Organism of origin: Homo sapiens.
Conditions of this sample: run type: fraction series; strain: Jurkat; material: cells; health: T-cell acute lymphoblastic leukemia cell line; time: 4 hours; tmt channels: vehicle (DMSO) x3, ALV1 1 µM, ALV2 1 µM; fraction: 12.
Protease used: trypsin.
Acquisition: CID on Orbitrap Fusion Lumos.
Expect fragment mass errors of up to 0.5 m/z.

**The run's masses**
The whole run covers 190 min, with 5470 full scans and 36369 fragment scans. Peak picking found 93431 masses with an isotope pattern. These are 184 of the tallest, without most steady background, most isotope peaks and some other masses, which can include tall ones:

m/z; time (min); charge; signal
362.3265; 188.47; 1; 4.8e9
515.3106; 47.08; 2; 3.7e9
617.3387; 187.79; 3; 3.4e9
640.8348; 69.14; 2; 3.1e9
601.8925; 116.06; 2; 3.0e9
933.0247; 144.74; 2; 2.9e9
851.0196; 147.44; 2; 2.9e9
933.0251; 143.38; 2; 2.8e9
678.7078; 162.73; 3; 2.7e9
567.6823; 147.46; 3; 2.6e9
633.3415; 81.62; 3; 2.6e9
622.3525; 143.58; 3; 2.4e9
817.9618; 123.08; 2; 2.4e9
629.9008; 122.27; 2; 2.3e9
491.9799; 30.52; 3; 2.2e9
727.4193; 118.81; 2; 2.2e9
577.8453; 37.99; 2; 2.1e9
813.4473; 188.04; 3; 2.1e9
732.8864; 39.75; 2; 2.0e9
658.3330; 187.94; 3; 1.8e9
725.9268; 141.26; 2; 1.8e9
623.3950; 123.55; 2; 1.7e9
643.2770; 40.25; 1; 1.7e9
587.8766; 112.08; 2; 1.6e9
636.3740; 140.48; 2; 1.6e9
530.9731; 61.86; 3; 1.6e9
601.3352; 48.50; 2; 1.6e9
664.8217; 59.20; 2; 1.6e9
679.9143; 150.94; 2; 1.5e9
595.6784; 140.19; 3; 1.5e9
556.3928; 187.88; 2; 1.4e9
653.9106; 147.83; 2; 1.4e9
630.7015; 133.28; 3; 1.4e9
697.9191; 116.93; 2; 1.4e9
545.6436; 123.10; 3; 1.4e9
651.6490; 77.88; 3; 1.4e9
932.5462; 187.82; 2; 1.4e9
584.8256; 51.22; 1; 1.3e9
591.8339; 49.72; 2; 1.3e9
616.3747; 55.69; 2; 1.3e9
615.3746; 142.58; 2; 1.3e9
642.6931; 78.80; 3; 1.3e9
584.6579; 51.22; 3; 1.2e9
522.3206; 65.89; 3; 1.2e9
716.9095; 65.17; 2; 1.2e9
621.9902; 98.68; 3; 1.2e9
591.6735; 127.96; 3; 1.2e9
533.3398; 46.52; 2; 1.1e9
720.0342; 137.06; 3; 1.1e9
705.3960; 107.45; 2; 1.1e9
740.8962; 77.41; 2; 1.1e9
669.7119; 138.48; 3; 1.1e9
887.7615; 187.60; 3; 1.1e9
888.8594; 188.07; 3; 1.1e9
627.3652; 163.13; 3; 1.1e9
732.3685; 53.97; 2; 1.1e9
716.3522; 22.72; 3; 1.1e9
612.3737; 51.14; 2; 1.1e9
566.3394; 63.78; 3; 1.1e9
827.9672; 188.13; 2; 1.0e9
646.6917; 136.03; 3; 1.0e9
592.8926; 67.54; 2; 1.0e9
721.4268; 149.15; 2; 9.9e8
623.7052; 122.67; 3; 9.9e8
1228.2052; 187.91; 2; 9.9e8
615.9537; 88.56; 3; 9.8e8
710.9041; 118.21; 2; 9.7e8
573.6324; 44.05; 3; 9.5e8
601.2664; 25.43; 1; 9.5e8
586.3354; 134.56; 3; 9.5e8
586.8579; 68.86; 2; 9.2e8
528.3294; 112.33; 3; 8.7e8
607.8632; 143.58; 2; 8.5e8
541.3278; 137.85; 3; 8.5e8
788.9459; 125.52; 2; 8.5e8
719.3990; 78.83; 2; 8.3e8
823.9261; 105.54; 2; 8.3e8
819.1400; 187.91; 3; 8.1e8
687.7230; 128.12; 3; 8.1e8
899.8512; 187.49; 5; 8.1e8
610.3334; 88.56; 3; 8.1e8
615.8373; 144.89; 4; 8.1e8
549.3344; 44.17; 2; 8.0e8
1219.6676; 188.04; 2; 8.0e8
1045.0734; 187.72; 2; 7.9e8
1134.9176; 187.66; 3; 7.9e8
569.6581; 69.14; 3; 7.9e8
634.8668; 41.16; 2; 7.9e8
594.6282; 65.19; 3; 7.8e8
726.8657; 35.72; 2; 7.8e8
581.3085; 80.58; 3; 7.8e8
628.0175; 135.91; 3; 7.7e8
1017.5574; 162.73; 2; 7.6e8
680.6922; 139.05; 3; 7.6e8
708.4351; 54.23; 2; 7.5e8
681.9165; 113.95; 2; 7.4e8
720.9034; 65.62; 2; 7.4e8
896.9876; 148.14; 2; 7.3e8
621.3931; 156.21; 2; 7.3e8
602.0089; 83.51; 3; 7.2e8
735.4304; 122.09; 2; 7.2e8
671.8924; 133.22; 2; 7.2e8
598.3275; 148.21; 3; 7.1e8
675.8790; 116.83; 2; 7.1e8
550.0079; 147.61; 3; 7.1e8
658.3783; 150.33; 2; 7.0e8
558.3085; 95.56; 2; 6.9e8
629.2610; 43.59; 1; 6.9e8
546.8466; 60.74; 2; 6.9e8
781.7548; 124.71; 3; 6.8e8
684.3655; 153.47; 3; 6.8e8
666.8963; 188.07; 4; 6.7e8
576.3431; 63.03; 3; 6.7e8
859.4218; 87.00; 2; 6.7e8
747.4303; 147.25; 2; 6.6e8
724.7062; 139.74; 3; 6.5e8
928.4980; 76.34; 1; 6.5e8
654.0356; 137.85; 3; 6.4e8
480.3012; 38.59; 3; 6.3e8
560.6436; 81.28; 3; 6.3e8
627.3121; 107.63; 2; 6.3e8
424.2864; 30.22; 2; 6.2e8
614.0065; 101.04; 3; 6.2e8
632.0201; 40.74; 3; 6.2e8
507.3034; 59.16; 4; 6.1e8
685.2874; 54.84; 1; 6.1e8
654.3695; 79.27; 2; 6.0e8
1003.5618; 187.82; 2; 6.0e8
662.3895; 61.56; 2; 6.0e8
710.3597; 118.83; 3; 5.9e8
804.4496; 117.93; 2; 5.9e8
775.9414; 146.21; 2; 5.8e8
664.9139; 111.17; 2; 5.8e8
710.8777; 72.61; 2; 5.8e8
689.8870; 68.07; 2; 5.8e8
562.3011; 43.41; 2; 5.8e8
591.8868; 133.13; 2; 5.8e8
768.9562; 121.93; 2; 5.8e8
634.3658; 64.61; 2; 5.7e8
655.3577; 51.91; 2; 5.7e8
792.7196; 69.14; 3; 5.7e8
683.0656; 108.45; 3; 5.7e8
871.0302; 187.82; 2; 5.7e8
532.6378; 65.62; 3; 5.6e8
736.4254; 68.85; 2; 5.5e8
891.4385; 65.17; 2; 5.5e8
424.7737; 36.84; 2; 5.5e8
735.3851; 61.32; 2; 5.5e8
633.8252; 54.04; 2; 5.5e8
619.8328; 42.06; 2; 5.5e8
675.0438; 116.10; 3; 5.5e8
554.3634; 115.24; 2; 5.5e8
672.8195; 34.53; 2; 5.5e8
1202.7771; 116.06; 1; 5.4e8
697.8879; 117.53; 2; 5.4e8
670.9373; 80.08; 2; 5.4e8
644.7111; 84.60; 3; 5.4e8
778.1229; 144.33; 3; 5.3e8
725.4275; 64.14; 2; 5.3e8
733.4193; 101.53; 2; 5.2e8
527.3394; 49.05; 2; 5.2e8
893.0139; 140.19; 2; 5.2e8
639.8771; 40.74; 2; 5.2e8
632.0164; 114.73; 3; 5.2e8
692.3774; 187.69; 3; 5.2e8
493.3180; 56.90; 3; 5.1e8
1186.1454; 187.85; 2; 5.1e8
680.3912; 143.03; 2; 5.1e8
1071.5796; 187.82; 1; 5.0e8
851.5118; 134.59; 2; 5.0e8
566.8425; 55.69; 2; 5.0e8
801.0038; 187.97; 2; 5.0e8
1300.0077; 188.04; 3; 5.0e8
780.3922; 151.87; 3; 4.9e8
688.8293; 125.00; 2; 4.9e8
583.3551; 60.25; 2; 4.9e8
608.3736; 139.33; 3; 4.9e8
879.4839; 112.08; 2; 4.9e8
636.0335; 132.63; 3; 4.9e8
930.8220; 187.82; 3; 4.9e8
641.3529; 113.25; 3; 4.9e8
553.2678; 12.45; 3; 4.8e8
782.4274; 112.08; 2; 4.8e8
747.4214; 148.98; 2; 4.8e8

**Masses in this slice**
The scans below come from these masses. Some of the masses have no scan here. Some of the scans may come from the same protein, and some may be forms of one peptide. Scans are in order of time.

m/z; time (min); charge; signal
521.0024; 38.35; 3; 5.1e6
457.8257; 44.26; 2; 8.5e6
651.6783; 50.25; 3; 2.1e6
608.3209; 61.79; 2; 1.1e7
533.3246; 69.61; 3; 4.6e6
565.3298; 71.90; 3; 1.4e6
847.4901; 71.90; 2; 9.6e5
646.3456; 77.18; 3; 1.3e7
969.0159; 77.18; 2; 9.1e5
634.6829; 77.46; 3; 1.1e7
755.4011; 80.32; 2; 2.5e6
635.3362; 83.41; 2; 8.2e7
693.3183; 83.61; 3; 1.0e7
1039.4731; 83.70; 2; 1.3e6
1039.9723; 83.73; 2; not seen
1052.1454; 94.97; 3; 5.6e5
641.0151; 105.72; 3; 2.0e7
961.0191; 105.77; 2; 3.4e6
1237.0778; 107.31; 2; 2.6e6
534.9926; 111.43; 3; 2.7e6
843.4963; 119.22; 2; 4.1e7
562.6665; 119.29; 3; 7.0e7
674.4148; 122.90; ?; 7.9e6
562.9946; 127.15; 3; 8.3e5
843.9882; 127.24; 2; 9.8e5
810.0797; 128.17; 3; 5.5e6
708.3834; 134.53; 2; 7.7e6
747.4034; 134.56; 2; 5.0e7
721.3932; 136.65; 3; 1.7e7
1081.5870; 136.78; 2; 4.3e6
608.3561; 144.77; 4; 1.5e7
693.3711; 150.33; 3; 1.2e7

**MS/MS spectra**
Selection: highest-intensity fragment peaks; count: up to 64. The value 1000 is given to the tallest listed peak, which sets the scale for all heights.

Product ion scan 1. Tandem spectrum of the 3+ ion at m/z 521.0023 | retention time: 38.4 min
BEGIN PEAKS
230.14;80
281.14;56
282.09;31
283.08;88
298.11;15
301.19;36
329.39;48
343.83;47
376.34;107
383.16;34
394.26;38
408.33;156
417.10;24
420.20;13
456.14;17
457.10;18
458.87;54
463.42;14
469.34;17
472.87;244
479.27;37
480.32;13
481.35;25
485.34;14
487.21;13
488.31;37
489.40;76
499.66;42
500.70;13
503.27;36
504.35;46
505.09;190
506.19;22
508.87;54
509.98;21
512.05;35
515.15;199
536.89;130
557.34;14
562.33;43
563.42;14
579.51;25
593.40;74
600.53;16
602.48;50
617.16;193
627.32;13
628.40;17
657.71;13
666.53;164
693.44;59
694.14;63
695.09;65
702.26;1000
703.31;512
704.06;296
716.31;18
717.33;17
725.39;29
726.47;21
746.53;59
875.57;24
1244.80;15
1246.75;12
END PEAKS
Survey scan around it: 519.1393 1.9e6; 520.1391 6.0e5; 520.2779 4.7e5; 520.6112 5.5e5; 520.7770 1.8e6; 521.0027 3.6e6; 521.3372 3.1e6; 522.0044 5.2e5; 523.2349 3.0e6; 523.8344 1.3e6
Sequence: [+229.1629]-VK[+229.1629]EEQLK[+229.1629] - firm
Protein: PHD finger protein 14 (PHF14, O94880) (or a close relative)
Interpreted peaks: 329.39 is b1, 343.83 is b2(2+), 376.34 is y1, 408.33 is b3(2+), 472.87 is b4(2+), 489.40 is y2, 515.15 is p-18(3+), 536.89 is b5(2+), 593.40 is b6(2+), 617.16 is y6(2+), 746.53 is y4, 875.57 is y5

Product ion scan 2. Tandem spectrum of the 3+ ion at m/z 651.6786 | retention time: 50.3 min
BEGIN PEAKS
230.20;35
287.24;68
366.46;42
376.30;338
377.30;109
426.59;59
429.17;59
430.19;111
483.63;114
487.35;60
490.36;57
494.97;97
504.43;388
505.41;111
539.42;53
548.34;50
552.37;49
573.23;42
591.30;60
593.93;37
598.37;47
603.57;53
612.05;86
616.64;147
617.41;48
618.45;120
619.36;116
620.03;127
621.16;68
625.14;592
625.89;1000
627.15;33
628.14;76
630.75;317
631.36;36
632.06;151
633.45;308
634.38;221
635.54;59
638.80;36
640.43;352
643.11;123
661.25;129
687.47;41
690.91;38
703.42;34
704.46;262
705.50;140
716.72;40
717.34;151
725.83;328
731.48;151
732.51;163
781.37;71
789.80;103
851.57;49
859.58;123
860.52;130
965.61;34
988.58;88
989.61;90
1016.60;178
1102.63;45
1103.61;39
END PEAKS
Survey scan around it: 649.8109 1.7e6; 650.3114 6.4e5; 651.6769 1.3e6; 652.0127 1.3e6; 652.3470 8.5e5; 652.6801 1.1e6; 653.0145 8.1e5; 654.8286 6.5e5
Sequence: [+229.1629]-M[+15.9949]IQIQENM[+15.9949]AEQK[+229.1629] - firm
Protein: PHD finger protein 14 (PHF14, O94880)
Interpreted peaks: 376.30 is y1, 483.63 is y6(2+), 487.35 is y2-17, 490.36 is b2, 494.97 is b6(2+), 504.43 is y2, 505.41 is y2 13C, 612.05 is y8(2+), 616.64 is b8-18(2+), 618.45 is b3, 625.14 is b8(2+), 633.45 is y3, 661.25 is b9(2+), 687.47 is y4-17, 704.46 is y4, 705.50 is y4 13C, 725.83 is b10(2+), 731.48 is b4, 732.51 is y10(2+), 789.80 is b11(2+), 851.57 is y5, 859.58 is b5, 965.61 is y6, 988.58 is b6, 1102.63 is b7, 1103.61 is b7 13C

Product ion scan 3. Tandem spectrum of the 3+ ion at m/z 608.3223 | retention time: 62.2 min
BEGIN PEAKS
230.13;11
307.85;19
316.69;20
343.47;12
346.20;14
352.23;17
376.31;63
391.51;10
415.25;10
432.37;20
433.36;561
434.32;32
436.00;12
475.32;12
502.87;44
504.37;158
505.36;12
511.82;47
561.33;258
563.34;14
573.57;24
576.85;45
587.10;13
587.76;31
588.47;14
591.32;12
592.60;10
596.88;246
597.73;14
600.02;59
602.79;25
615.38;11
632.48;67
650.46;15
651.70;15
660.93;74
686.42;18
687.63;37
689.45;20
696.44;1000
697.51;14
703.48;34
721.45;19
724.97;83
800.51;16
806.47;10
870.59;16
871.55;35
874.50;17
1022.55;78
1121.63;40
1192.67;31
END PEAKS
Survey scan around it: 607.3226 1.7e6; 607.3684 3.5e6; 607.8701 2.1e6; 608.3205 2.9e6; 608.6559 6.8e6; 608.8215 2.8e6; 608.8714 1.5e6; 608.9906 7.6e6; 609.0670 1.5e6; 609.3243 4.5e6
Sequence: none found

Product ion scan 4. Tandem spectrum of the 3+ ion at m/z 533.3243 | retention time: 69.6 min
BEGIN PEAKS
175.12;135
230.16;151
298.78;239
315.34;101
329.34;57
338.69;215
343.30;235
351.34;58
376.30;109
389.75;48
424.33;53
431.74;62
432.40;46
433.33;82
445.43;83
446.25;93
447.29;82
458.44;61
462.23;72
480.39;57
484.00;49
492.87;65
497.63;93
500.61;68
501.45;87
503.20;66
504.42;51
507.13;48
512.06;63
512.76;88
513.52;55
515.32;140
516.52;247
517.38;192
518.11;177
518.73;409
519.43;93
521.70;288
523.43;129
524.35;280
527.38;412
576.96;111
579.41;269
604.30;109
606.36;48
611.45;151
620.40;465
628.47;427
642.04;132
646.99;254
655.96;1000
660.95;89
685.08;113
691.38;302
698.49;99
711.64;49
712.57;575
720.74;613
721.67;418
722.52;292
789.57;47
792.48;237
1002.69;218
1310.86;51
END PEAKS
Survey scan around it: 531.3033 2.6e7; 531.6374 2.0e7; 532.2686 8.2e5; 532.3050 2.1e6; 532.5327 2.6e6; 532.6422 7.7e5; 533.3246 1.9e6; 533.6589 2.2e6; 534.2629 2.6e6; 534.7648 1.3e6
Sequence: [+229.1629]-LPRPLTSSASAIR - firm
Protein: PHD finger protein 14 (PHF14, O94880)
Interpreted peaks: 175.12 is y1, 298.78 is b3(2+), 315.34 is a1, 343.30 is b1, 445.43 is b6-18(2+), 446.25 is y4, 492.87 is y10-18(2+), 517.38 is y5, 527.38 is p-18(3+), 576.96 is b9(2+), 579.41 is b3-17, 604.30 is y6, 611.45 is b10-18(2+), 620.40 is b10(2+), 628.47 is y12(2+), 646.99 is b11-18(2+), 655.96 is b11(2+), 691.38 is y7, 712.57 is b12(2+), 789.57 is b5-17, 792.48 is y8, 1002.69 is y10, 1310.86 is b11

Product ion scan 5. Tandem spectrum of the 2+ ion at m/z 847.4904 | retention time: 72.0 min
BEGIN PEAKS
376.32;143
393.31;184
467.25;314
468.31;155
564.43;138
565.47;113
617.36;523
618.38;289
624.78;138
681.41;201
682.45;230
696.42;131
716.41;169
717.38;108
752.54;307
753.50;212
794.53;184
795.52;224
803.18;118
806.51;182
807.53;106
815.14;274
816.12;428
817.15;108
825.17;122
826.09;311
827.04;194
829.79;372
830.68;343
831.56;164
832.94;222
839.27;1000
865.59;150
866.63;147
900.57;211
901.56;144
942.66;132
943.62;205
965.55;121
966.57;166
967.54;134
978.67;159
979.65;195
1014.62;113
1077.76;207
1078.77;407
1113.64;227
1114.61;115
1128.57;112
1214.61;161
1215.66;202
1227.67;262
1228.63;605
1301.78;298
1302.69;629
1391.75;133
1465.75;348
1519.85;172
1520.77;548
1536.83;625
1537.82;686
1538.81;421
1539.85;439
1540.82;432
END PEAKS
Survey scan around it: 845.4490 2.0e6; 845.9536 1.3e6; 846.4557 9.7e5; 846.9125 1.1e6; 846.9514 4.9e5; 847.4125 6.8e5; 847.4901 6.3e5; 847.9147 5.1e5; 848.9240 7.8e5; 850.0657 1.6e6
Sequence: [+229.1629]-GQSDVLLSTTSK[+229.1629] - firm
Protein: Aftiphilin (AFTPH, Q6ULP2)
Interpreted peaks: 376.32 is y1, 564.43 is y3, 617.36 is b4, 716.41 is b5, 752.54 is y5, 865.59 is y6, 942.66 is b7, 978.67 is y7, 1077.76 is y8, 1113.64 is b9-17, 1114.61 is b9-17 13C, 1214.61 is b10-17, 1301.78 is b11-17

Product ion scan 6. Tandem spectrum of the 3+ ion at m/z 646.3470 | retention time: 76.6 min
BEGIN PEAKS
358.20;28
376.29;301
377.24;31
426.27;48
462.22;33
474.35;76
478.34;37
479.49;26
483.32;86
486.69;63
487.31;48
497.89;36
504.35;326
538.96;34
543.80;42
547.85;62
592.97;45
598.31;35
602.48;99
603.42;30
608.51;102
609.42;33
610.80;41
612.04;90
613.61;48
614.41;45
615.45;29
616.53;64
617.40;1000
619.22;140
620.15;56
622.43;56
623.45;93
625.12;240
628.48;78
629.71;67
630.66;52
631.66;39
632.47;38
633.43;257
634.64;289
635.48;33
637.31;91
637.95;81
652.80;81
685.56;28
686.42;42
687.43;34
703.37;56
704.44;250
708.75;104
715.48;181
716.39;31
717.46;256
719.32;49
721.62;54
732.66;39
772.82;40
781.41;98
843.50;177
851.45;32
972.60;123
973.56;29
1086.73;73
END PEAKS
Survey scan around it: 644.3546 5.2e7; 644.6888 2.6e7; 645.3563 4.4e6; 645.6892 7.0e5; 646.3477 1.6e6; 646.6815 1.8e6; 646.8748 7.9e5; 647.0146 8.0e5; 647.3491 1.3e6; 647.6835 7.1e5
Against scan 2, this peptide measures about 15.99 Da lighter. Shared peaks include scan 2's y1, y2, y3, y4, y5, y6(2+) and y8(2+). Moved by the same mass: that scan's b2 to 474.35, b3 to 602.48, b4 to 715.48, b5 to 843.50, b6 to 972.60.
Sequence: [+229.1629]-MIQIQENM[+15.9949]AEQK[+229.1629] - firm
Protein: PHD finger protein 14 (PHF14, O94880)
Interpreted peaks: 376.29 is y1, 377.24 is y1 13C, 474.35 is b2, 483.32 is y6(2+), 504.35 is y2, 543.80 is b7(2+), 547.85 is y7(2+), 602.48 is b3, 603.42 is b3 13C, 608.51 is b8-18(2+), 612.04 is y8(2+), 617.40 is b8(2+), 633.43 is y3, 652.80 is b9(2+), 686.42 is y4-18, 704.44 is y4, 715.48 is b4, 716.39 is b4 13C, 717.46 is b10(2+), 781.41 is b11(2+), 843.50 is b5, 851.45 is y5, 972.60 is b6, 973.56 is b6 13C, 1086.73 is b7

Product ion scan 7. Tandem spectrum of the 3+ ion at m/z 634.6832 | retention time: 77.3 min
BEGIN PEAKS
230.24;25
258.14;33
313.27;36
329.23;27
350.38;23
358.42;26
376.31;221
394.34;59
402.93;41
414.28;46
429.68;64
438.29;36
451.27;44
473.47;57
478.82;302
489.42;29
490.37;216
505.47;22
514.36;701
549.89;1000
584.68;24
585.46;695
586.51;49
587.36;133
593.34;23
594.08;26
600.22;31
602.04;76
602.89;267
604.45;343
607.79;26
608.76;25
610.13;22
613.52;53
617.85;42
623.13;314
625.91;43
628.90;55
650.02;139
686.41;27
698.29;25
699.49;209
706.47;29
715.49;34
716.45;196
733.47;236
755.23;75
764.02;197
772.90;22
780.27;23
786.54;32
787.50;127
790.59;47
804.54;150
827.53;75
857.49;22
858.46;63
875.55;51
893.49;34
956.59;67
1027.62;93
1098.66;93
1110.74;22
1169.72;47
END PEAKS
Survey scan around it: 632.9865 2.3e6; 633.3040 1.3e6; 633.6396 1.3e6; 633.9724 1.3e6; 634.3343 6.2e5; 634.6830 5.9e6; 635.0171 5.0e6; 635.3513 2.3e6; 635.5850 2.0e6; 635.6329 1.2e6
Sequence: [+229.1629]-DQLIQEAAAENNK[+229.1629] - firm
Protein: Golgin subfamily B member 1 (GOLGB1, Q14789)
Interpreted peaks: 376.31 is y1, 438.29 is y6(2+), 478.82 is b6(2+), 490.37 is y2, 514.36 is b7(2+), 549.89 is b8(2+), 585.46 is b9(2+), 587.36 is y3-17, 604.45 is y3, 650.02 is b10(2+) or y10-18(2+), 699.49 is b4, 716.45 is y4-17, 733.47 is y4, 764.02 is b12(2+), 786.54 is y5-18, 787.50 is y5-17, 804.54 is y5, 827.53 is b5, 857.49 is y6-18, 858.46 is y6-17, 875.55 is y6, 956.59 is b6, 1027.62 is b7, 1098.66 is b8, 1169.72 is b9

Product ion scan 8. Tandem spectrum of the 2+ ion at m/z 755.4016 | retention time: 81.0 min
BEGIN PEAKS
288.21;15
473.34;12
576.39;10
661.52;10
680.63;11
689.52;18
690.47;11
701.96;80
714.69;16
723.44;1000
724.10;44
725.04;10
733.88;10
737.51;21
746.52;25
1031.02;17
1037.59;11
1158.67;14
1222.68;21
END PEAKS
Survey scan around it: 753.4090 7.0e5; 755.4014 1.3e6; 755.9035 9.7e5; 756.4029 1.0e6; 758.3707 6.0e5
Sequence: [+229.1629]-AFQIM[+15.9949]QEELR - good
Protein: Golgin subfamily B member 1 (GOLGB1, Q14789)
Interpreted peaks: 576.39 is b3, 689.52 is b4, 690.47 is b4 13C, 746.52 is p-18(2+), 1222.68 is b8

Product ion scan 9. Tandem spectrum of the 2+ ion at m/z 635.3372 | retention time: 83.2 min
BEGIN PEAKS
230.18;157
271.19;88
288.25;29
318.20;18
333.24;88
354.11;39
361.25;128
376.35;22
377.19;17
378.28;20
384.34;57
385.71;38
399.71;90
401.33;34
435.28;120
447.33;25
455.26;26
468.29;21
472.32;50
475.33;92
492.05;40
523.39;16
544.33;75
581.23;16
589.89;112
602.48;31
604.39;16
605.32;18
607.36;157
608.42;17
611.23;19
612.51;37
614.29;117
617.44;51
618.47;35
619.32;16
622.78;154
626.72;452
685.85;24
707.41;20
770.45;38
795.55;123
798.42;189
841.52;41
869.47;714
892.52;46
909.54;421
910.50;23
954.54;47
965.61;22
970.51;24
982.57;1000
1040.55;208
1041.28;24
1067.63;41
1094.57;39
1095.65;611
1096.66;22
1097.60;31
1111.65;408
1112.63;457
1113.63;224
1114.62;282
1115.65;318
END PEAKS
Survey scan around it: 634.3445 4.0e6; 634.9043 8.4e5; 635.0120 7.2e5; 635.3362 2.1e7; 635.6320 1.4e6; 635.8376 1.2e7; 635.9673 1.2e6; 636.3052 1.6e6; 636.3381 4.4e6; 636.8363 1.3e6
Sequence: [+229.1629]-MNC[+57.0215]YALIR - firm
Protein: Condensin complex subunit 1 (NCAPD2, Q15021)
Interpreted peaks: 271.19 is y2-17, 288.25 is y2, 333.24 is a1, 361.25 is b1, 384.34 is y3-17, 401.33 is y3, 447.33 is a2, 472.32 is y4, 475.33 is b2, 607.36 is a3, 626.72 is p-18(2+), 770.45 is a4, 795.55 is y6, 798.42 is b4, 841.52 is a5, 869.47 is b5, 892.52 is y7-17, 909.54 is y7, 910.50 is y7 13C, 954.54 is a6, 965.61 is b6-17, 982.57 is b6, 1067.63 is a7, 1095.65 is b7, 1096.66 is b7 13C

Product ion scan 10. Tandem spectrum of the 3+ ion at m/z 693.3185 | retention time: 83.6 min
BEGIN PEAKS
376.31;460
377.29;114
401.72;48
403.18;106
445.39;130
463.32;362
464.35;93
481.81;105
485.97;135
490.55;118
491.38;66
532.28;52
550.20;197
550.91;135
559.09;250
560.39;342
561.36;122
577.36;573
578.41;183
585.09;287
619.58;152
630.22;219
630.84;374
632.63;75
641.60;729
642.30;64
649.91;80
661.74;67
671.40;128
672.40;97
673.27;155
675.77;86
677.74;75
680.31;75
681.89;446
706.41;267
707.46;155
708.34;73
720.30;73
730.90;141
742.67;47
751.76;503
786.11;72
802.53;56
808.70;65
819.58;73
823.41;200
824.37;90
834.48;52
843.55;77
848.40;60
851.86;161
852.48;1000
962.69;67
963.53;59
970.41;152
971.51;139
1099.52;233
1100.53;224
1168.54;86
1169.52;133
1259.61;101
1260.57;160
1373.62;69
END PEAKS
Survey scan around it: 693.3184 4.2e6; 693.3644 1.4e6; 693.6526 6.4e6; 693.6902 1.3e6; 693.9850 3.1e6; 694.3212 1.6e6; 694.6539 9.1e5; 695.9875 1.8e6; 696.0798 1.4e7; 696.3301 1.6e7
Sequence: [+229.1629]-SC[+57.0215]C[+57.0215]ADFEC[+57.0215]LENSK[+229.1629] - firm
Protein: Zinc finger MYM-type protein 1 (ZMYM1, Q5SVZ6)
Interpreted peaks: 376.31 is y1, 377.29 is y1 13C, 445.39 is y2-18, 463.32 is y2, 464.35 is y2 13C, 485.97 is b6(2+), 490.55 is y6(2+), 550.20 is b7(2+), 560.39 is y3-17, 561.36 is y3-17 13C, 577.36 is y3, 578.41 is y3 13C, 630.22 is b8(2+), 677.74 is b9-18(2+), 680.31 is a4, 706.41 is y4, 707.46 is y4 13C, 708.34 is b4, 751.76 is b10(2+), 802.53 is y5-17, 819.58 is y5, 823.41 is b5, 824.37 is b5 13C, 851.86 is b12(2+), 970.41 is b6, 1099.52 is b7, 1259.61 is b8

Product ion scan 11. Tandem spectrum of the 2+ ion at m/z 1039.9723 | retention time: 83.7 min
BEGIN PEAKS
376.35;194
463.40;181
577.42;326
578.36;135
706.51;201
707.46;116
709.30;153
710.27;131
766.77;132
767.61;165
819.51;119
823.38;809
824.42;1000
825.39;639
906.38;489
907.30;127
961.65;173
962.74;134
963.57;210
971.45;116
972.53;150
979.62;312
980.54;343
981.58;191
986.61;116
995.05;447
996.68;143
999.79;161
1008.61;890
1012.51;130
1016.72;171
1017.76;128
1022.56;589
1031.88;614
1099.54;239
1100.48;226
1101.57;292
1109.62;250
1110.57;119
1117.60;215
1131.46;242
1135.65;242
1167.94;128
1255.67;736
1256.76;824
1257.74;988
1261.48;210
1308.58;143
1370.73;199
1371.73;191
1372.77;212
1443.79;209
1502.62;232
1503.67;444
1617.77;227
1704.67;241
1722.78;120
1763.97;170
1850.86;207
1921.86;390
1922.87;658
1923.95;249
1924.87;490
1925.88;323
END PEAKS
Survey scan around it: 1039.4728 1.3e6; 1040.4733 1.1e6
Sequence: [+229.1629]-SC[+57.0215]C[+57.0215]ADFEC[+57.0215]LENSK[+229.1629] via the M+1 peak - good
Protein: Zinc finger MYM-type protein 1 (ZMYM1, Q5SVZ6)
Interpreted peaks: 376.35 is y1, 463.40 is y2, 577.42 is y3, 578.36 is y3 13C, 706.51 is y4, 707.46 is y4 13C, 819.51 is y5, 823.38 is b5, 979.62 is y6, 1099.54 is b7, 1255.67 is y8, 1370.73 is y9, 1371.73 is y9 13C, 1372.77 is b9

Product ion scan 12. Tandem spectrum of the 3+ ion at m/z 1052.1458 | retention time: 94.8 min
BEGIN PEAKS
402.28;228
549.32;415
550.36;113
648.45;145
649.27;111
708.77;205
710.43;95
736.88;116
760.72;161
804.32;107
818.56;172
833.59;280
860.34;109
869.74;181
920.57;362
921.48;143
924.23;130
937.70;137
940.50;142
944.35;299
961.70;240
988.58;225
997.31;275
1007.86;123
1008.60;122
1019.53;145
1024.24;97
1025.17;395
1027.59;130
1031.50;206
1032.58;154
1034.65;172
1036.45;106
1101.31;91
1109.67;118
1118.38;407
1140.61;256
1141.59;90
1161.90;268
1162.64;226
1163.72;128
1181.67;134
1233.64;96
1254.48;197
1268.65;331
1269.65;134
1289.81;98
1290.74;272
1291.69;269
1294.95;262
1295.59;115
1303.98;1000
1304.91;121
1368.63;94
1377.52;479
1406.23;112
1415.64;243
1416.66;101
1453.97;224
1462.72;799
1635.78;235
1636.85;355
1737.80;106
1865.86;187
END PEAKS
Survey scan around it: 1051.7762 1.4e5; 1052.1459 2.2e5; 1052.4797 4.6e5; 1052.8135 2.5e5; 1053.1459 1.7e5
Sequence: [+229.1629]-C[+57.0215]DNSSM[+15.9949]SLQM[+15.9949]GYTQGANQSGQVFGLGR - firm
Protein: Calponin-2 (CNN2, Q99439)
Interpreted peaks: 402.28 is y4, 549.32 is y5, 550.36 is y5 13C, 648.45 is y6, 736.88 is b11(2+), 760.72 is y15(2+), 818.56 is b12(2+), 833.59 is y8, 920.57 is y9, 921.48 is y9 13C, 940.50 is b6, 944.35 is y18(2+), 961.70 is b15(2+), 997.31 is b16(2+), 1027.59 is b7, 1118.38 is b18(2+), 1140.61 is b8, 1141.59 is b8 13C, 1161.90 is b19(2+), 1162.64 is y11, 1163.72 is y11 13C, 1181.67 is y22(2+), 1233.64 is y12, 1268.65 is b9 or y24(2+), 1290.74 is y13, 1291.69 is y13 13C, 1303.98 is b22(2+), 1377.52 is b23(2+), 1415.64 is b10, 1416.66 is b10 13C, 1635.78 is b12

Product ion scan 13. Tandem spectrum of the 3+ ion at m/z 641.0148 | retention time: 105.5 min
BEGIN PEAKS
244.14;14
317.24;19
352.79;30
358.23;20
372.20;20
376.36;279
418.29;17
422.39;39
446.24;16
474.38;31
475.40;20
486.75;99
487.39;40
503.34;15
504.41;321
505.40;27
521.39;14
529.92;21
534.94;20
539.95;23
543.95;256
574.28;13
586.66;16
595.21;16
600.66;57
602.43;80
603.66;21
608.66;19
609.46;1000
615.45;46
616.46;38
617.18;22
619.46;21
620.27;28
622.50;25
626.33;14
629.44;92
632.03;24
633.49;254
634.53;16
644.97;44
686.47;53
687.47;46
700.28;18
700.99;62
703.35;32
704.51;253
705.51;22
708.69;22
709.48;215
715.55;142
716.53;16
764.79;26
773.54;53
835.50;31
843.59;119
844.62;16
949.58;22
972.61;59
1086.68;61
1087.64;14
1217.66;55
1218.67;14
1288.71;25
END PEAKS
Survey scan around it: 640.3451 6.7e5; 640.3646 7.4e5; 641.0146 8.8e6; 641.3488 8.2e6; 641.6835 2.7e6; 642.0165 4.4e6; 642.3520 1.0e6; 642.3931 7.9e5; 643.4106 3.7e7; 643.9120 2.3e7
Against scan 6, this peptide measures about 16.00 Da lighter. The peaks in common include that scan's b5, b6, b7, b7(2+), y1, y2, y3 and y4. Shifted by that mass, divided by the ion's charge: that scan's b8(2+) to 609.46, b9(2+) to 644.97, b10(2+) to 709.48, b11(2+) to 773.54, y5 to 835.50.
Sequence: [+229.1629]-MIQIQENMAEQK[+229.1629] - firm
Protein: PHD finger protein 14 (PHF14, O94880)
Interpreted peaks: 352.79 is y4(2+), 376.36 is y1, 474.38 is b2, 486.75 is b6(2+), 504.41 is y2, 505.40 is y2 13C, 539.95 is y7(2+), 543.95 is b7(2+), 602.43 is b3, 609.46 is b8(2+), 615.45 is y3-18, 633.49 is y3, 634.53 is y3 13C, 644.97 is b9(2+), 686.47 is y4-18, 704.51 is y4, 705.51 is y4 13C, 709.48 is b10(2+), 715.55 is b4, 716.53 is b4 13C, 773.54 is b11(2+), 835.50 is y5, 843.59 is b5, 844.62 is b5 13C, 949.58 is y6, 972.61 is b6, 1086.68 is b7, 1087.64 is b7 13C, 1217.66 is b8, 1218.67 is b8 13C, 1288.71 is b9

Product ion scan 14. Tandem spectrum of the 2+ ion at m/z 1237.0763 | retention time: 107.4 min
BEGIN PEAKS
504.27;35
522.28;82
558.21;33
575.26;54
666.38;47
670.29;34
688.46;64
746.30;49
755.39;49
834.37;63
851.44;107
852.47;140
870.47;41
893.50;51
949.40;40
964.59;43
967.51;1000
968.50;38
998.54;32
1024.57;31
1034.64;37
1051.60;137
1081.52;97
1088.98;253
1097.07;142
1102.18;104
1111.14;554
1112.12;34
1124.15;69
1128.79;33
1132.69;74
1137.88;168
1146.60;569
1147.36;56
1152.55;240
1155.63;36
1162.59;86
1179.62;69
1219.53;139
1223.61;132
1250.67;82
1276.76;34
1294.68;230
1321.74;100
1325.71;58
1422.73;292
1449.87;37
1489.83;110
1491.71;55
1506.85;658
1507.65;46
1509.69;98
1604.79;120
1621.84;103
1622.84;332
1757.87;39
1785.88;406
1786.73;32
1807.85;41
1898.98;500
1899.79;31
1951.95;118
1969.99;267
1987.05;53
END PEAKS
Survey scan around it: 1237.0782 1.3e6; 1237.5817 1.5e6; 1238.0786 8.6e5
Sequence: [+229.1629]-YEGSGEDGGAAAQSLYIANHAY - firm
Protein: Fructose-bisphosphate aldolase C (ALDOC, P09972)
Interpreted peaks: 522.28 is b2, 558.21 is y5-17, 575.26 is y5, 666.38 is b4, 688.46 is y6, 851.44 is y7, 852.47 is b6, 949.40 is b7-18, 964.59 is y8, 967.51 is b7, 968.50 is b7 13C, 1024.57 is b8, 1034.64 is y9-17, 1051.60 is y9, 1081.52 is b9, 1102.18 is b20-18(2+), 1111.14 is b20(2+), 1146.60 is b21(2+), 1152.55 is b10, 1162.59 is y10-17, 1179.62 is y10, 1223.61 is b11, 1250.67 is y11, 1276.76 is b12-18, 1294.68 is b12, 1321.74 is y12, 1422.73 is b13, 1449.87 is y14, 1489.83 is y15-17, 1491.71 is b14-18, 1506.85 is y15, 1507.65 is y15 13C, 1509.69 is b14, 1604.79 is b15-18 or y16-17, 1621.84 is y16, 1622.84 is b15, 1757.87 is a16, 1785.88 is b16, 1786.73 is b16 13C, 1807.85 is y18, 1898.98 is b17, 1899.79 is b17 13C, 1951.95 is y20, 1969.99 is b18

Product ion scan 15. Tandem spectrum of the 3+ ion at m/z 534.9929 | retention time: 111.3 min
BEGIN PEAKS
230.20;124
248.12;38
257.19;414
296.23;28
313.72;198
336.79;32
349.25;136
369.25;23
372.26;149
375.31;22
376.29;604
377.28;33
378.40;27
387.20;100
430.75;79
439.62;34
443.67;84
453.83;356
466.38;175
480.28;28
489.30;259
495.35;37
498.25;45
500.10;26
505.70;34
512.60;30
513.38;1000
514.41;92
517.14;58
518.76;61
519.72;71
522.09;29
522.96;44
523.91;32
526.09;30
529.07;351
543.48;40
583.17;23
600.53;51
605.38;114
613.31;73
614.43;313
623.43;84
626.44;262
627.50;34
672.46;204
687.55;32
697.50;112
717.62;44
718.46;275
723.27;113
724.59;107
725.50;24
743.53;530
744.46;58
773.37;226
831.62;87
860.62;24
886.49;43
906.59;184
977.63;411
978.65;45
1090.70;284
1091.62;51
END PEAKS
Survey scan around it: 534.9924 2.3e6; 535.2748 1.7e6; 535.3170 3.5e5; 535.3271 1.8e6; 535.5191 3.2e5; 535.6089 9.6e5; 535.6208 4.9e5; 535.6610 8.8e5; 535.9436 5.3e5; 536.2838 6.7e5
Sequence: [+229.1629]-SLIEAYALHK[+229.1629] - firm
Protein: Histone deacetylase 8 (HDAC8, Q9BY41)
Interpreted peaks: 257.19 is y2(2+), 313.72 is y3(2+), 349.25 is y4(2+), 372.26 is b5(2+), 376.29 is y1, 377.28 is y1 13C, 430.75 is y5(2+), 453.83 is b6(2+), 466.38 is y6(2+), 480.28 is b7-18(2+), 489.30 is b7(2+), 495.35 is y2-18, 513.38 is y2, 514.41 is y2 13C, 529.07 is p-18(3+), 543.48 is b3, 605.38 is b9-18(2+), 614.43 is b9(2+), 626.44 is y3, 627.50 is y3 13C, 672.46 is b4, 697.50 is y4, 743.53 is b5, 744.46 is b5 13C, 860.62 is y5, 906.59 is b6, 977.63 is b7, 978.65 is b7 13C, 1090.70 is b8, 1091.62 is b8 13C

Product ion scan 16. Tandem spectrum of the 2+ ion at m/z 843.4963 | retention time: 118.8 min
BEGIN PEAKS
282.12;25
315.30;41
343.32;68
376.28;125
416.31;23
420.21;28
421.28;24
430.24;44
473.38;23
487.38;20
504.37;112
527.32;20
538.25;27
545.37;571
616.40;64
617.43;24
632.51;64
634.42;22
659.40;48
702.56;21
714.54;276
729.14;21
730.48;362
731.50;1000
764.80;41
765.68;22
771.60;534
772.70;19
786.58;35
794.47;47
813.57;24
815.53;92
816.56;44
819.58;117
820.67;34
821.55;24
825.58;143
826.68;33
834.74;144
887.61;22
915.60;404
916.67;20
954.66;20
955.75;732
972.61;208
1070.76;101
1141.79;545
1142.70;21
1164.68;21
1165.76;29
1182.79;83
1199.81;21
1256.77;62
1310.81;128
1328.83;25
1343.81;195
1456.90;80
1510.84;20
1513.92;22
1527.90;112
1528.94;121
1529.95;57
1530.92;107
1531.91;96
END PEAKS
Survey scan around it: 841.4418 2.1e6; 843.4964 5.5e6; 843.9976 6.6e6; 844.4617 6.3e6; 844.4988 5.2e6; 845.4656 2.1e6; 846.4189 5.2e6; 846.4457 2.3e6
Sequence: [+229.1629]-LSDADLAGPLQK[+229.1629] - firm
Protein: Condensin complex subunit 1 (NCAPD2, Q15021)
Interpreted peaks: 315.30 is a1, 343.32 is b1, 376.28 is y1, 430.24 is b2, 487.38 is y2-17, 504.37 is y2, 527.32 is b3-18, 545.37 is b3, 616.40 is b4, 714.54 is y4, 731.50 is b5, 771.60 is y5, 772.70 is y5 13C, 825.58 is y6-17, 834.74 is p-18(2+), 887.61 is a7, 915.60 is b7, 916.67 is b7 13C, 954.66 is b8-18, 955.75 is y7, 972.61 is b8, 1070.76 is y8, 1141.79 is y9, 1142.70 is y9 13C, 1164.68 is b10-18, 1165.76 is b10-17, 1182.79 is b10, 1256.77 is y10, 1310.81 is b11, 1343.81 is y11

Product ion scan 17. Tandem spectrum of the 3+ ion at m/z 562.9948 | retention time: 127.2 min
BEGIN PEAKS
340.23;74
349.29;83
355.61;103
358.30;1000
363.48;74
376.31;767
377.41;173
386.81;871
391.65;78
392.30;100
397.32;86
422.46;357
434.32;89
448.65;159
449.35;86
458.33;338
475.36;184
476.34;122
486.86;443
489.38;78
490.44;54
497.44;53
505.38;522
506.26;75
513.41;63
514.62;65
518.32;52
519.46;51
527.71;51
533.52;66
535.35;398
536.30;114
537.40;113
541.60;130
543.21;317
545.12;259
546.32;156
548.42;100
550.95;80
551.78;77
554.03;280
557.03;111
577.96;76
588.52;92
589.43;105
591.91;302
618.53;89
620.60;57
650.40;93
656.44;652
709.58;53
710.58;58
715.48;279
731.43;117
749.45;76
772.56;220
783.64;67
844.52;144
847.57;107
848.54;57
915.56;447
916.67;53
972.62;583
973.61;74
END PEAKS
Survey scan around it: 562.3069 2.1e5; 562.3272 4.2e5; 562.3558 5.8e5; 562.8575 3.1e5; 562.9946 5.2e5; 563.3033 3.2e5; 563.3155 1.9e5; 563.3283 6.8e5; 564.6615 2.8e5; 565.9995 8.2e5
Relative to scan 16, this peptide measures about 0.98 Da heavier. Recurring here: scan 16's b5, b7, b8 and y1.
Sequence: [+229.1629]-LSDADLAGPLQ[+0.9840]K[+229.1629] - firm
Protein: Condensin complex subunit 1 (NCAPD2, Q15021)
Interpreted peaks: 358.30 is y1-18 or y4(2+), 376.31 is y1, 377.41 is y1 13C, 386.81 is y5(2+), 422.46 is y6(2+), 449.35 is b7-18(2+), 458.33 is b7(2+), 486.86 is b8(2+), 505.38 is y2, 506.26 is y2 13C, 535.35 is b9(2+), 557.03 is p-18(3+), 591.91 is b10(2+), 618.53 is y3, 656.44 is b11(2+), 715.48 is y4, 731.43 is b5, 772.56 is y5, 844.52 is b6, 915.56 is b7, 916.67 is b7 13C, 972.62 is b8, 973.61 is b8 13C

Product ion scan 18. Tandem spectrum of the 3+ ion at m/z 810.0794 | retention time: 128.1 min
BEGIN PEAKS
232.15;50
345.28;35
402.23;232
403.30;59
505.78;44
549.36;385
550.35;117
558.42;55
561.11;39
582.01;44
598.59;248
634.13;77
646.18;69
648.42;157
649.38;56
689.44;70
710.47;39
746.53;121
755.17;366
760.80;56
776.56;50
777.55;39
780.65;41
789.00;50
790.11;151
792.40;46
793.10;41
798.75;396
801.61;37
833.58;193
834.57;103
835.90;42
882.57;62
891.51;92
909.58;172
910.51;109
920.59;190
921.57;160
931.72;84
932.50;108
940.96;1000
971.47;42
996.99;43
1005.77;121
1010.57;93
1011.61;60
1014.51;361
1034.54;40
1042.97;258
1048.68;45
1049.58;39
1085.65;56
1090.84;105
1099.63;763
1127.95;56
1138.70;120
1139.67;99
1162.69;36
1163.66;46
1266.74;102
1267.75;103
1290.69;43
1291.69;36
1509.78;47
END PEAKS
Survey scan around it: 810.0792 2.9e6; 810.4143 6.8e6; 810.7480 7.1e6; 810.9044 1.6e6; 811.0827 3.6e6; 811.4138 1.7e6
Compared with scan 12, the neutral mass is about 726.20 Da lighter. Shared peaks include scan 12's y4, y5, y6, y8, y9, y11 and y13. Shifted by that mass, divided by the ion's charge: that scan's b10 to 689.44 (b4 here), b12 to 909.58 (b6 here), b15(2+) to 598.59 (b9(2+) here), b16(2+) to 634.13 (b10(2+) here), b18(2+) to 755.17 (b12(2+) here).
Sequence: [+229.1629]-SLQMGYTQGANQSGQVFGLGR - firm
Protein: Calponin-2 (CNN2, Q99439)
Interpreted peaks: 232.15 is y2, 345.28 is y3, 402.23 is y4, 403.30 is y4 13C, 549.36 is y5, 550.35 is y5 13C, 558.42 is b3, 582.01 is y11(2+), 598.59 is b9(2+), 634.13 is b10(2+), 646.18 is y13(2+), 648.42 is y6, 649.38 is y6 13C, 689.44 is b4, 746.53 is b5, 755.17 is b12(2+), 776.56 is y7, 798.75 is b13(2+), 833.58 is y8, 834.57 is y8 13C, 909.58 is b6, 910.51 is b6 13C, 920.59 is y9, 931.72 is b16-18(2+), 940.96 is b16(2+), 1010.57 is b7, 1011.61 is b7 13C, 1042.97 is b18(2+), 1048.68 is y10, 1138.70 is b8, 1139.67 is b8 13C, 1162.69 is y11, 1266.74 is b10, 1290.69 is y13, 1291.69 is y13 13C

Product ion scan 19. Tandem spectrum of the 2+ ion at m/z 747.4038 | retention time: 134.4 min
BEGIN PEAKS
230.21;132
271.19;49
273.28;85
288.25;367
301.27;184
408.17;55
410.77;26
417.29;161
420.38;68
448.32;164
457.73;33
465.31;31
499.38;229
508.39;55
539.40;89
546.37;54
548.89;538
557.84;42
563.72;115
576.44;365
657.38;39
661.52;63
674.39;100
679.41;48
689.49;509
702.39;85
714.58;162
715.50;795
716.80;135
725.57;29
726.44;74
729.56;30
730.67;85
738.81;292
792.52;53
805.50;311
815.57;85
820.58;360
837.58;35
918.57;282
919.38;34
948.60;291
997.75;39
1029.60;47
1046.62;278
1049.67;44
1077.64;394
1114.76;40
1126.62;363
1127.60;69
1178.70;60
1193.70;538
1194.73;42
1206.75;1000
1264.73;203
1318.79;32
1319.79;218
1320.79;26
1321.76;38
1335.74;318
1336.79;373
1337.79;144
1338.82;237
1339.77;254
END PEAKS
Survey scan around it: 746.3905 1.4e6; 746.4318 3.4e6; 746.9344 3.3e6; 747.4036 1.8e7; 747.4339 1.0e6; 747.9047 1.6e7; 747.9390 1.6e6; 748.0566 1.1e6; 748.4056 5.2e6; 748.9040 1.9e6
Against scan 8, this peptide measures about 16.00 Da lighter. The peaks in common include scan 8's b3 and b4. Moved by the same mass: that scan's b8 to 1206.75.
Sequence: [+229.1629]-AFQIMQEELR - firm
Protein: Golgin subfamily B member 1 (GOLGB1, Q14789)
Interpreted peaks: 271.19 is y2-17, 273.28 is a1, 288.25 is y2, 301.27 is b1, 417.29 is y3, 420.38 is a2, 448.32 is b2, 546.37 is y4, 576.44 is b3, 657.38 is y5-17, 661.52 is a4, 674.39 is y5, 689.49 is b4, 738.81 is p-18(2+), 792.52 is a5, 805.50 is y6, 820.58 is b5, 918.57 is y7, 919.38 is y7 13C, 948.60 is b6, 1029.60 is y8-17, 1046.62 is y8, 1049.67 is a7, 1077.64 is b7, 1178.70 is a8, 1193.70 is y9, 1194.73 is y9 13C, 1206.75 is b8, 1319.79 is b9, 1320.79 is b9 13C

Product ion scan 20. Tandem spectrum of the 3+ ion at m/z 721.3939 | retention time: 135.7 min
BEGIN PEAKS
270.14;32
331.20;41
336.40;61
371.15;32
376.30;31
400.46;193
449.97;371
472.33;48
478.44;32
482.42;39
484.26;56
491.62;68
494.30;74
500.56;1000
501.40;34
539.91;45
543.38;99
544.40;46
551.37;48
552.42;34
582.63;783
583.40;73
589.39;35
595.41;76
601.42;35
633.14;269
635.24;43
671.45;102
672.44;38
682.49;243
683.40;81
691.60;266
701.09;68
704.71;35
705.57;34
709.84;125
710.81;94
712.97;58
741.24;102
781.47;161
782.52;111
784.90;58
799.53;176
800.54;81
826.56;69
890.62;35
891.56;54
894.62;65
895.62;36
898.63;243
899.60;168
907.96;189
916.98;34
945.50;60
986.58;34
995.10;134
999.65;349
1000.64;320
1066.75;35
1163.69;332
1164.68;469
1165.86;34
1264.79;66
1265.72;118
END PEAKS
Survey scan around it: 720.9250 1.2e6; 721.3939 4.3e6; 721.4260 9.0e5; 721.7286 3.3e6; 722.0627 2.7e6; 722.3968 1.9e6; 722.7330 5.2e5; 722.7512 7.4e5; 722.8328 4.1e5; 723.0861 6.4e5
Sequence: [+229.1629]-ELAQQVTPGDIVSTYGVR - firm
Protein: Bromodomain-containing protein 7 (BRD7, Q9NPI1)
Interpreted peaks: 400.46 is b5(2+), 449.97 is b6(2+), 472.33 is b2, 494.30 is y4, 500.56 is b7(2+), 543.38 is b3, 544.40 is b3 13C, 582.63 is y11(2+), 595.41 is y5, 633.14 is y12(2+), 671.45 is b4, 672.44 is b4 13C, 682.49 is y6 or y13(2+), 691.60 is b11(2+), 741.24 is b12(2+), 781.47 is y7, 799.53 is b5, 800.54 is b5 13C, 894.62 is y8, 895.62 is y8 13C, 898.63 is b6, 899.60 is b6 13C, 999.65 is b7, 1066.75 is y10, 1163.69 is y11, 1264.79 is y12

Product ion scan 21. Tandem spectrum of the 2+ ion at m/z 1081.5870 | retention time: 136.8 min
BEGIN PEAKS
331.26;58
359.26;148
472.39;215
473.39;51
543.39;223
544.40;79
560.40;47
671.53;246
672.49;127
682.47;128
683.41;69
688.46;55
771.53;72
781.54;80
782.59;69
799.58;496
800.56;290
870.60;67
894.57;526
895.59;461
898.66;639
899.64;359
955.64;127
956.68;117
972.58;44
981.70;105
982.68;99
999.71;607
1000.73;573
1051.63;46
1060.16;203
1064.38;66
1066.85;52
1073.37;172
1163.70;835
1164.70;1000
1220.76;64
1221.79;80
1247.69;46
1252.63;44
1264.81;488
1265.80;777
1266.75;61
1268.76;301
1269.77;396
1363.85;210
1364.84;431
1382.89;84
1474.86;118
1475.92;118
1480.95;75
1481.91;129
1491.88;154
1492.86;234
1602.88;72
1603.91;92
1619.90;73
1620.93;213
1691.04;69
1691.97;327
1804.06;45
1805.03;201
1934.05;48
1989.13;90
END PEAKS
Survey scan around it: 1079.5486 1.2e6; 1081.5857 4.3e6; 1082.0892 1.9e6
Same neutral mass as scan 20, in a different charge state. Shared peaks include that scan's b4, b5, b6, b7, y8, y10, y11 and y12.
Sequence: [+229.1629]-ELAQQVTPGDIVSTYGVR - firm
Protein: Bromodomain-containing protein 7 (BRD7, Q9NPI1)
Interpreted peaks: 359.26 is b1, 472.39 is b2, 473.39 is b2 13C, 543.39 is b3, 544.40 is b3 13C, 671.53 is b4, 672.49 is b4 13C, 682.47 is y6, 683.41 is y6 13C, 771.53 is a5, 799.58 is b5, 800.56 is b5 13C, 870.60 is a6, 894.57 is y8, 898.66 is b6, 899.64 is b6 13C, 981.70 is b7-18, 999.71 is b7, 1066.85 is y10, 1163.70 is y11, 1247.69 is y12-17, 1264.81 is y12, 1268.76 is b10, 1363.85 is y13, 1364.84 is b11-17, 1474.86 is y14-17, 1475.92 is y14-17 13C, 1480.95 is b12, 1491.88 is y14, 1602.88 is y15-17, 1619.90 is y15, 1691.04 is y16

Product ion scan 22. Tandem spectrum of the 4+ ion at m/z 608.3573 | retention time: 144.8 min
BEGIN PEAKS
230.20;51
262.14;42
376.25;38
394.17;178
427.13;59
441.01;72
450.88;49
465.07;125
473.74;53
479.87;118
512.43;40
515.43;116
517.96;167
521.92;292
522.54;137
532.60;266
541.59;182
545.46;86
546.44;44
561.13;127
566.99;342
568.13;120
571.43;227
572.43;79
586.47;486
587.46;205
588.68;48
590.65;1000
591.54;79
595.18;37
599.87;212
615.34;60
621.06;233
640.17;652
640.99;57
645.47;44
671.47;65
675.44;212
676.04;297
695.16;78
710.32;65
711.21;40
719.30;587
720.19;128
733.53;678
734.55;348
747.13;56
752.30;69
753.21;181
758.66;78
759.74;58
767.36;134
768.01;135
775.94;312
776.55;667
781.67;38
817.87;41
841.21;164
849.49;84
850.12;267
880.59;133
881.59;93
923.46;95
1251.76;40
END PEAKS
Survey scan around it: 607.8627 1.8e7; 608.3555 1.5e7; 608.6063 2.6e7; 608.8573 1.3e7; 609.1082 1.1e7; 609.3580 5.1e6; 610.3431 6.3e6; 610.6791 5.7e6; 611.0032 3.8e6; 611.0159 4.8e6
Sequence: [+229.1629]-ATLAFFNSAVHNK[+229.1629]PSLVR - firm
Protein: Cullin-associated NEDD8-dissociated protein 2 (CAND2, O75155)
Interpreted peaks: 427.13 is y9(3+), 450.88 is y10(3+), 465.07 is y6(2+), 479.87 is y11(3+), 515.43 is b3, 517.96 is y12(3+), 521.92 is y7(2+), 541.59 is b8(2+), 566.99 is y13(3+), 571.43 is y5, 572.43 is y5 13C, 586.47 is b4, 587.46 is b4 13C, 590.65 is y8(2+), 621.06 is b13(3+), 640.17 is y9(2+), 675.44 is y10(2+), 695.16 is b11(2+), 719.30 is y11(2+), 733.53 is b5, 734.55 is b5 13C, 752.30 is b12(2+), 753.21 is b17(3+), 775.94 is y12(2+), 849.49 is y13(2+), 880.59 is b6, 881.59 is b6 13C, 923.46 is y14(2+), 1251.76 is b10

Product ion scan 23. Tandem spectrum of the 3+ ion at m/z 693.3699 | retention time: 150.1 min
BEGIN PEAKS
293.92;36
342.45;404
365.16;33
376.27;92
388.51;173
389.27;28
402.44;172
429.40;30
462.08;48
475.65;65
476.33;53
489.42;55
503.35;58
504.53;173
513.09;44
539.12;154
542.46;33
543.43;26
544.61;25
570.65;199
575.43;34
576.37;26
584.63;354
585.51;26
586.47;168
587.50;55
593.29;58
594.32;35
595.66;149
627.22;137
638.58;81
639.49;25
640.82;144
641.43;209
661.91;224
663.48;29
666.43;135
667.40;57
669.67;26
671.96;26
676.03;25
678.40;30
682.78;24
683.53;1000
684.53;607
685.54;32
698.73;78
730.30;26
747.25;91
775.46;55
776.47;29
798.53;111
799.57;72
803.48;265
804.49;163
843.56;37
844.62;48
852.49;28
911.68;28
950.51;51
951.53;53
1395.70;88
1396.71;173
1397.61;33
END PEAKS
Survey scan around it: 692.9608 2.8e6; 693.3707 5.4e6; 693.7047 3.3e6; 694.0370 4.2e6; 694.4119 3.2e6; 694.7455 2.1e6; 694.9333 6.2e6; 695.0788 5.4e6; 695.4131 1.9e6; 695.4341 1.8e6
Sequence: [+229.1629]-LC[+57.0215]YHFGC[+57.0215]LDPPLK[+229.1629] - firm
Protein: PHD finger protein 14 (PHF14, O94880)
Interpreted peaks: 293.92 is y3(2+), 342.45 is y4(2+), 376.27 is y1, 402.44 is b4(2+), 489.42 is y2, 503.35 is b2, 504.53 is b6(2+), 575.43 is b7-18(2+), 584.63 is b7(2+), 586.47 is y3, 587.50 is y3 13C, 638.58 is y9(2+), 640.82 is b8(2+), 666.43 is b3, 667.40 is b3 13C, 683.53 is y4, 747.25 is b10(2+), 775.46 is a4, 798.53 is y5, 799.57 is y5 13C, 803.48 is b4, 804.49 is b4 13C, 911.68 is y6, 950.51 is b5, 1395.70 is b9

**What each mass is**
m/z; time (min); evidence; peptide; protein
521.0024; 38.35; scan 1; [+229.1629]-VK[+229.1629]EEQLK[+229.1629]; PHF14 (or a close relative)
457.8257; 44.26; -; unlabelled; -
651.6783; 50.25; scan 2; [+229.1629]-M[+15.9949]IQIQENM[+15.9949]AEQK[+229.1629]; PHF14
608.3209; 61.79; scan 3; unlabelled; -
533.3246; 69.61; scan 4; [+229.1629]-LPRPLTSSASAIR; PHF14
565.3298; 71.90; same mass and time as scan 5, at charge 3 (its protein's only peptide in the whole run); [+229.1629]-GQSDVLLSTTSK[+229.1629]; AFTPH (rests on one peptide)
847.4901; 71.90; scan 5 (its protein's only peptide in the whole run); [+229.1629]-GQSDVLLSTTSK[+229.1629]; AFTPH (rests on one peptide)
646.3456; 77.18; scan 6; [+229.1629]-MIQIQENM[+15.9949]AEQK[+229.1629]; PHF14
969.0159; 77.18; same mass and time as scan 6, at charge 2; [+229.1629]-MIQIQENM[+15.9949]AEQK[+229.1629]; PHF14
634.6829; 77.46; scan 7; [+229.1629]-DQLIQEAAAENNK[+229.1629]; GOLGB1
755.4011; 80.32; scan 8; [+229.1629]-AFQIM[+15.9949]QEELR; GOLGB1
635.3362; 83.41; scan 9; [+229.1629]-MNC[+57.0215]YALIR; NCAPD2
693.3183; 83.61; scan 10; [+229.1629]-SC[+57.0215]C[+57.0215]ADFEC[+57.0215]LENSK[+229.1629]; ZMYM1
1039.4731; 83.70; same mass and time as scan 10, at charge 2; [+229.1629]-SC[+57.0215]C[+57.0215]ADFEC[+57.0215]LENSK[+229.1629]; ZMYM1
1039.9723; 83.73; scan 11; [+229.1629]-SC[+57.0215]C[+57.0215]ADFEC[+57.0215]LENSK[+229.1629] via the M+1 peak; ZMYM1
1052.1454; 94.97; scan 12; [+229.1629]-C[+57.0215]DNSSM[+15.9949]SLQM[+15.9949]GYTQGANQSGQVFGLGR; CNN2
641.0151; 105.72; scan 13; [+229.1629]-MIQIQENMAEQK[+229.1629]; PHF14
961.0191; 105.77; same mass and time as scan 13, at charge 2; [+229.1629]-MIQIQENMAEQK[+229.1629]; PHF14
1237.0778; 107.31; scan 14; [+229.1629]-YEGSGEDGGAAAQSLYIANHAY; ALDOC
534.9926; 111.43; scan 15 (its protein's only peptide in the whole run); [+229.1629]-SLIEAYALHK[+229.1629]; HDAC8 (rests on one peptide)
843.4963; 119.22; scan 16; [+229.1629]-LSDADLAGPLQK[+229.1629]; NCAPD2
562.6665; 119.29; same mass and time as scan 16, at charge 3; [+229.1629]-LSDADLAGPLQK[+229.1629]; NCAPD2
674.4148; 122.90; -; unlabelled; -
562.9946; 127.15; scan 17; [+229.1629]-LSDADLAGPLQ[+0.9840]K[+229.1629]; NCAPD2
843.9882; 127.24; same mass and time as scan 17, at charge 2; [+229.1629]-LSDADLAGPLQ[+0.9840]K[+229.1629]; NCAPD2
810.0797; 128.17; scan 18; [+229.1629]-SLQMGYTQGANQSGQVFGLGR; CNN2
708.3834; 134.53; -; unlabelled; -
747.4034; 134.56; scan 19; [+229.1629]-AFQIMQEELR; GOLGB1
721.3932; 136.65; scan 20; [+229.1629]-ELAQQVTPGDIVSTYGVR; BRD7
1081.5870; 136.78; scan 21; [+229.1629]-ELAQQVTPGDIVSTYGVR; BRD7
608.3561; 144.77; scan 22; [+229.1629]-ATLAFFNSAVHNK[+229.1629]PSLVR; CAND2
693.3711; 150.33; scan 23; [+229.1629]-LC[+57.0215]YHFGC[+57.0215]LDPPLK[+229.1629]; PHF14

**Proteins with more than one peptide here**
- Scans 1, 2, 4, 6, 13 and 23: 4 peptides of PHD finger protein 14 (PHF14, O94880). These scans cover residues 76-82, 565-577, 630-641 and 891-903 of its 948 residues. 1 of the peptides could also come from a close relative.
- Scans 7, 8 and 19: 2 peptides of Golgin subfamily B member 1 (GOLGB1, Q14789). These scans cover residues 2495-2507 and 2930-2939 of its 3259 residues.
- Scans 9, 16 and 17: 2 peptides of Condensin complex subunit 1 (NCAPD2, Q15021). These scans cover residues 119-126 and 441-452 of its 1401 residues.
- Scans 12 and 18: 2 peptides of Calponin-2 (CNN2, Q99439). These scans cover residues 240-266 of its 309 residues.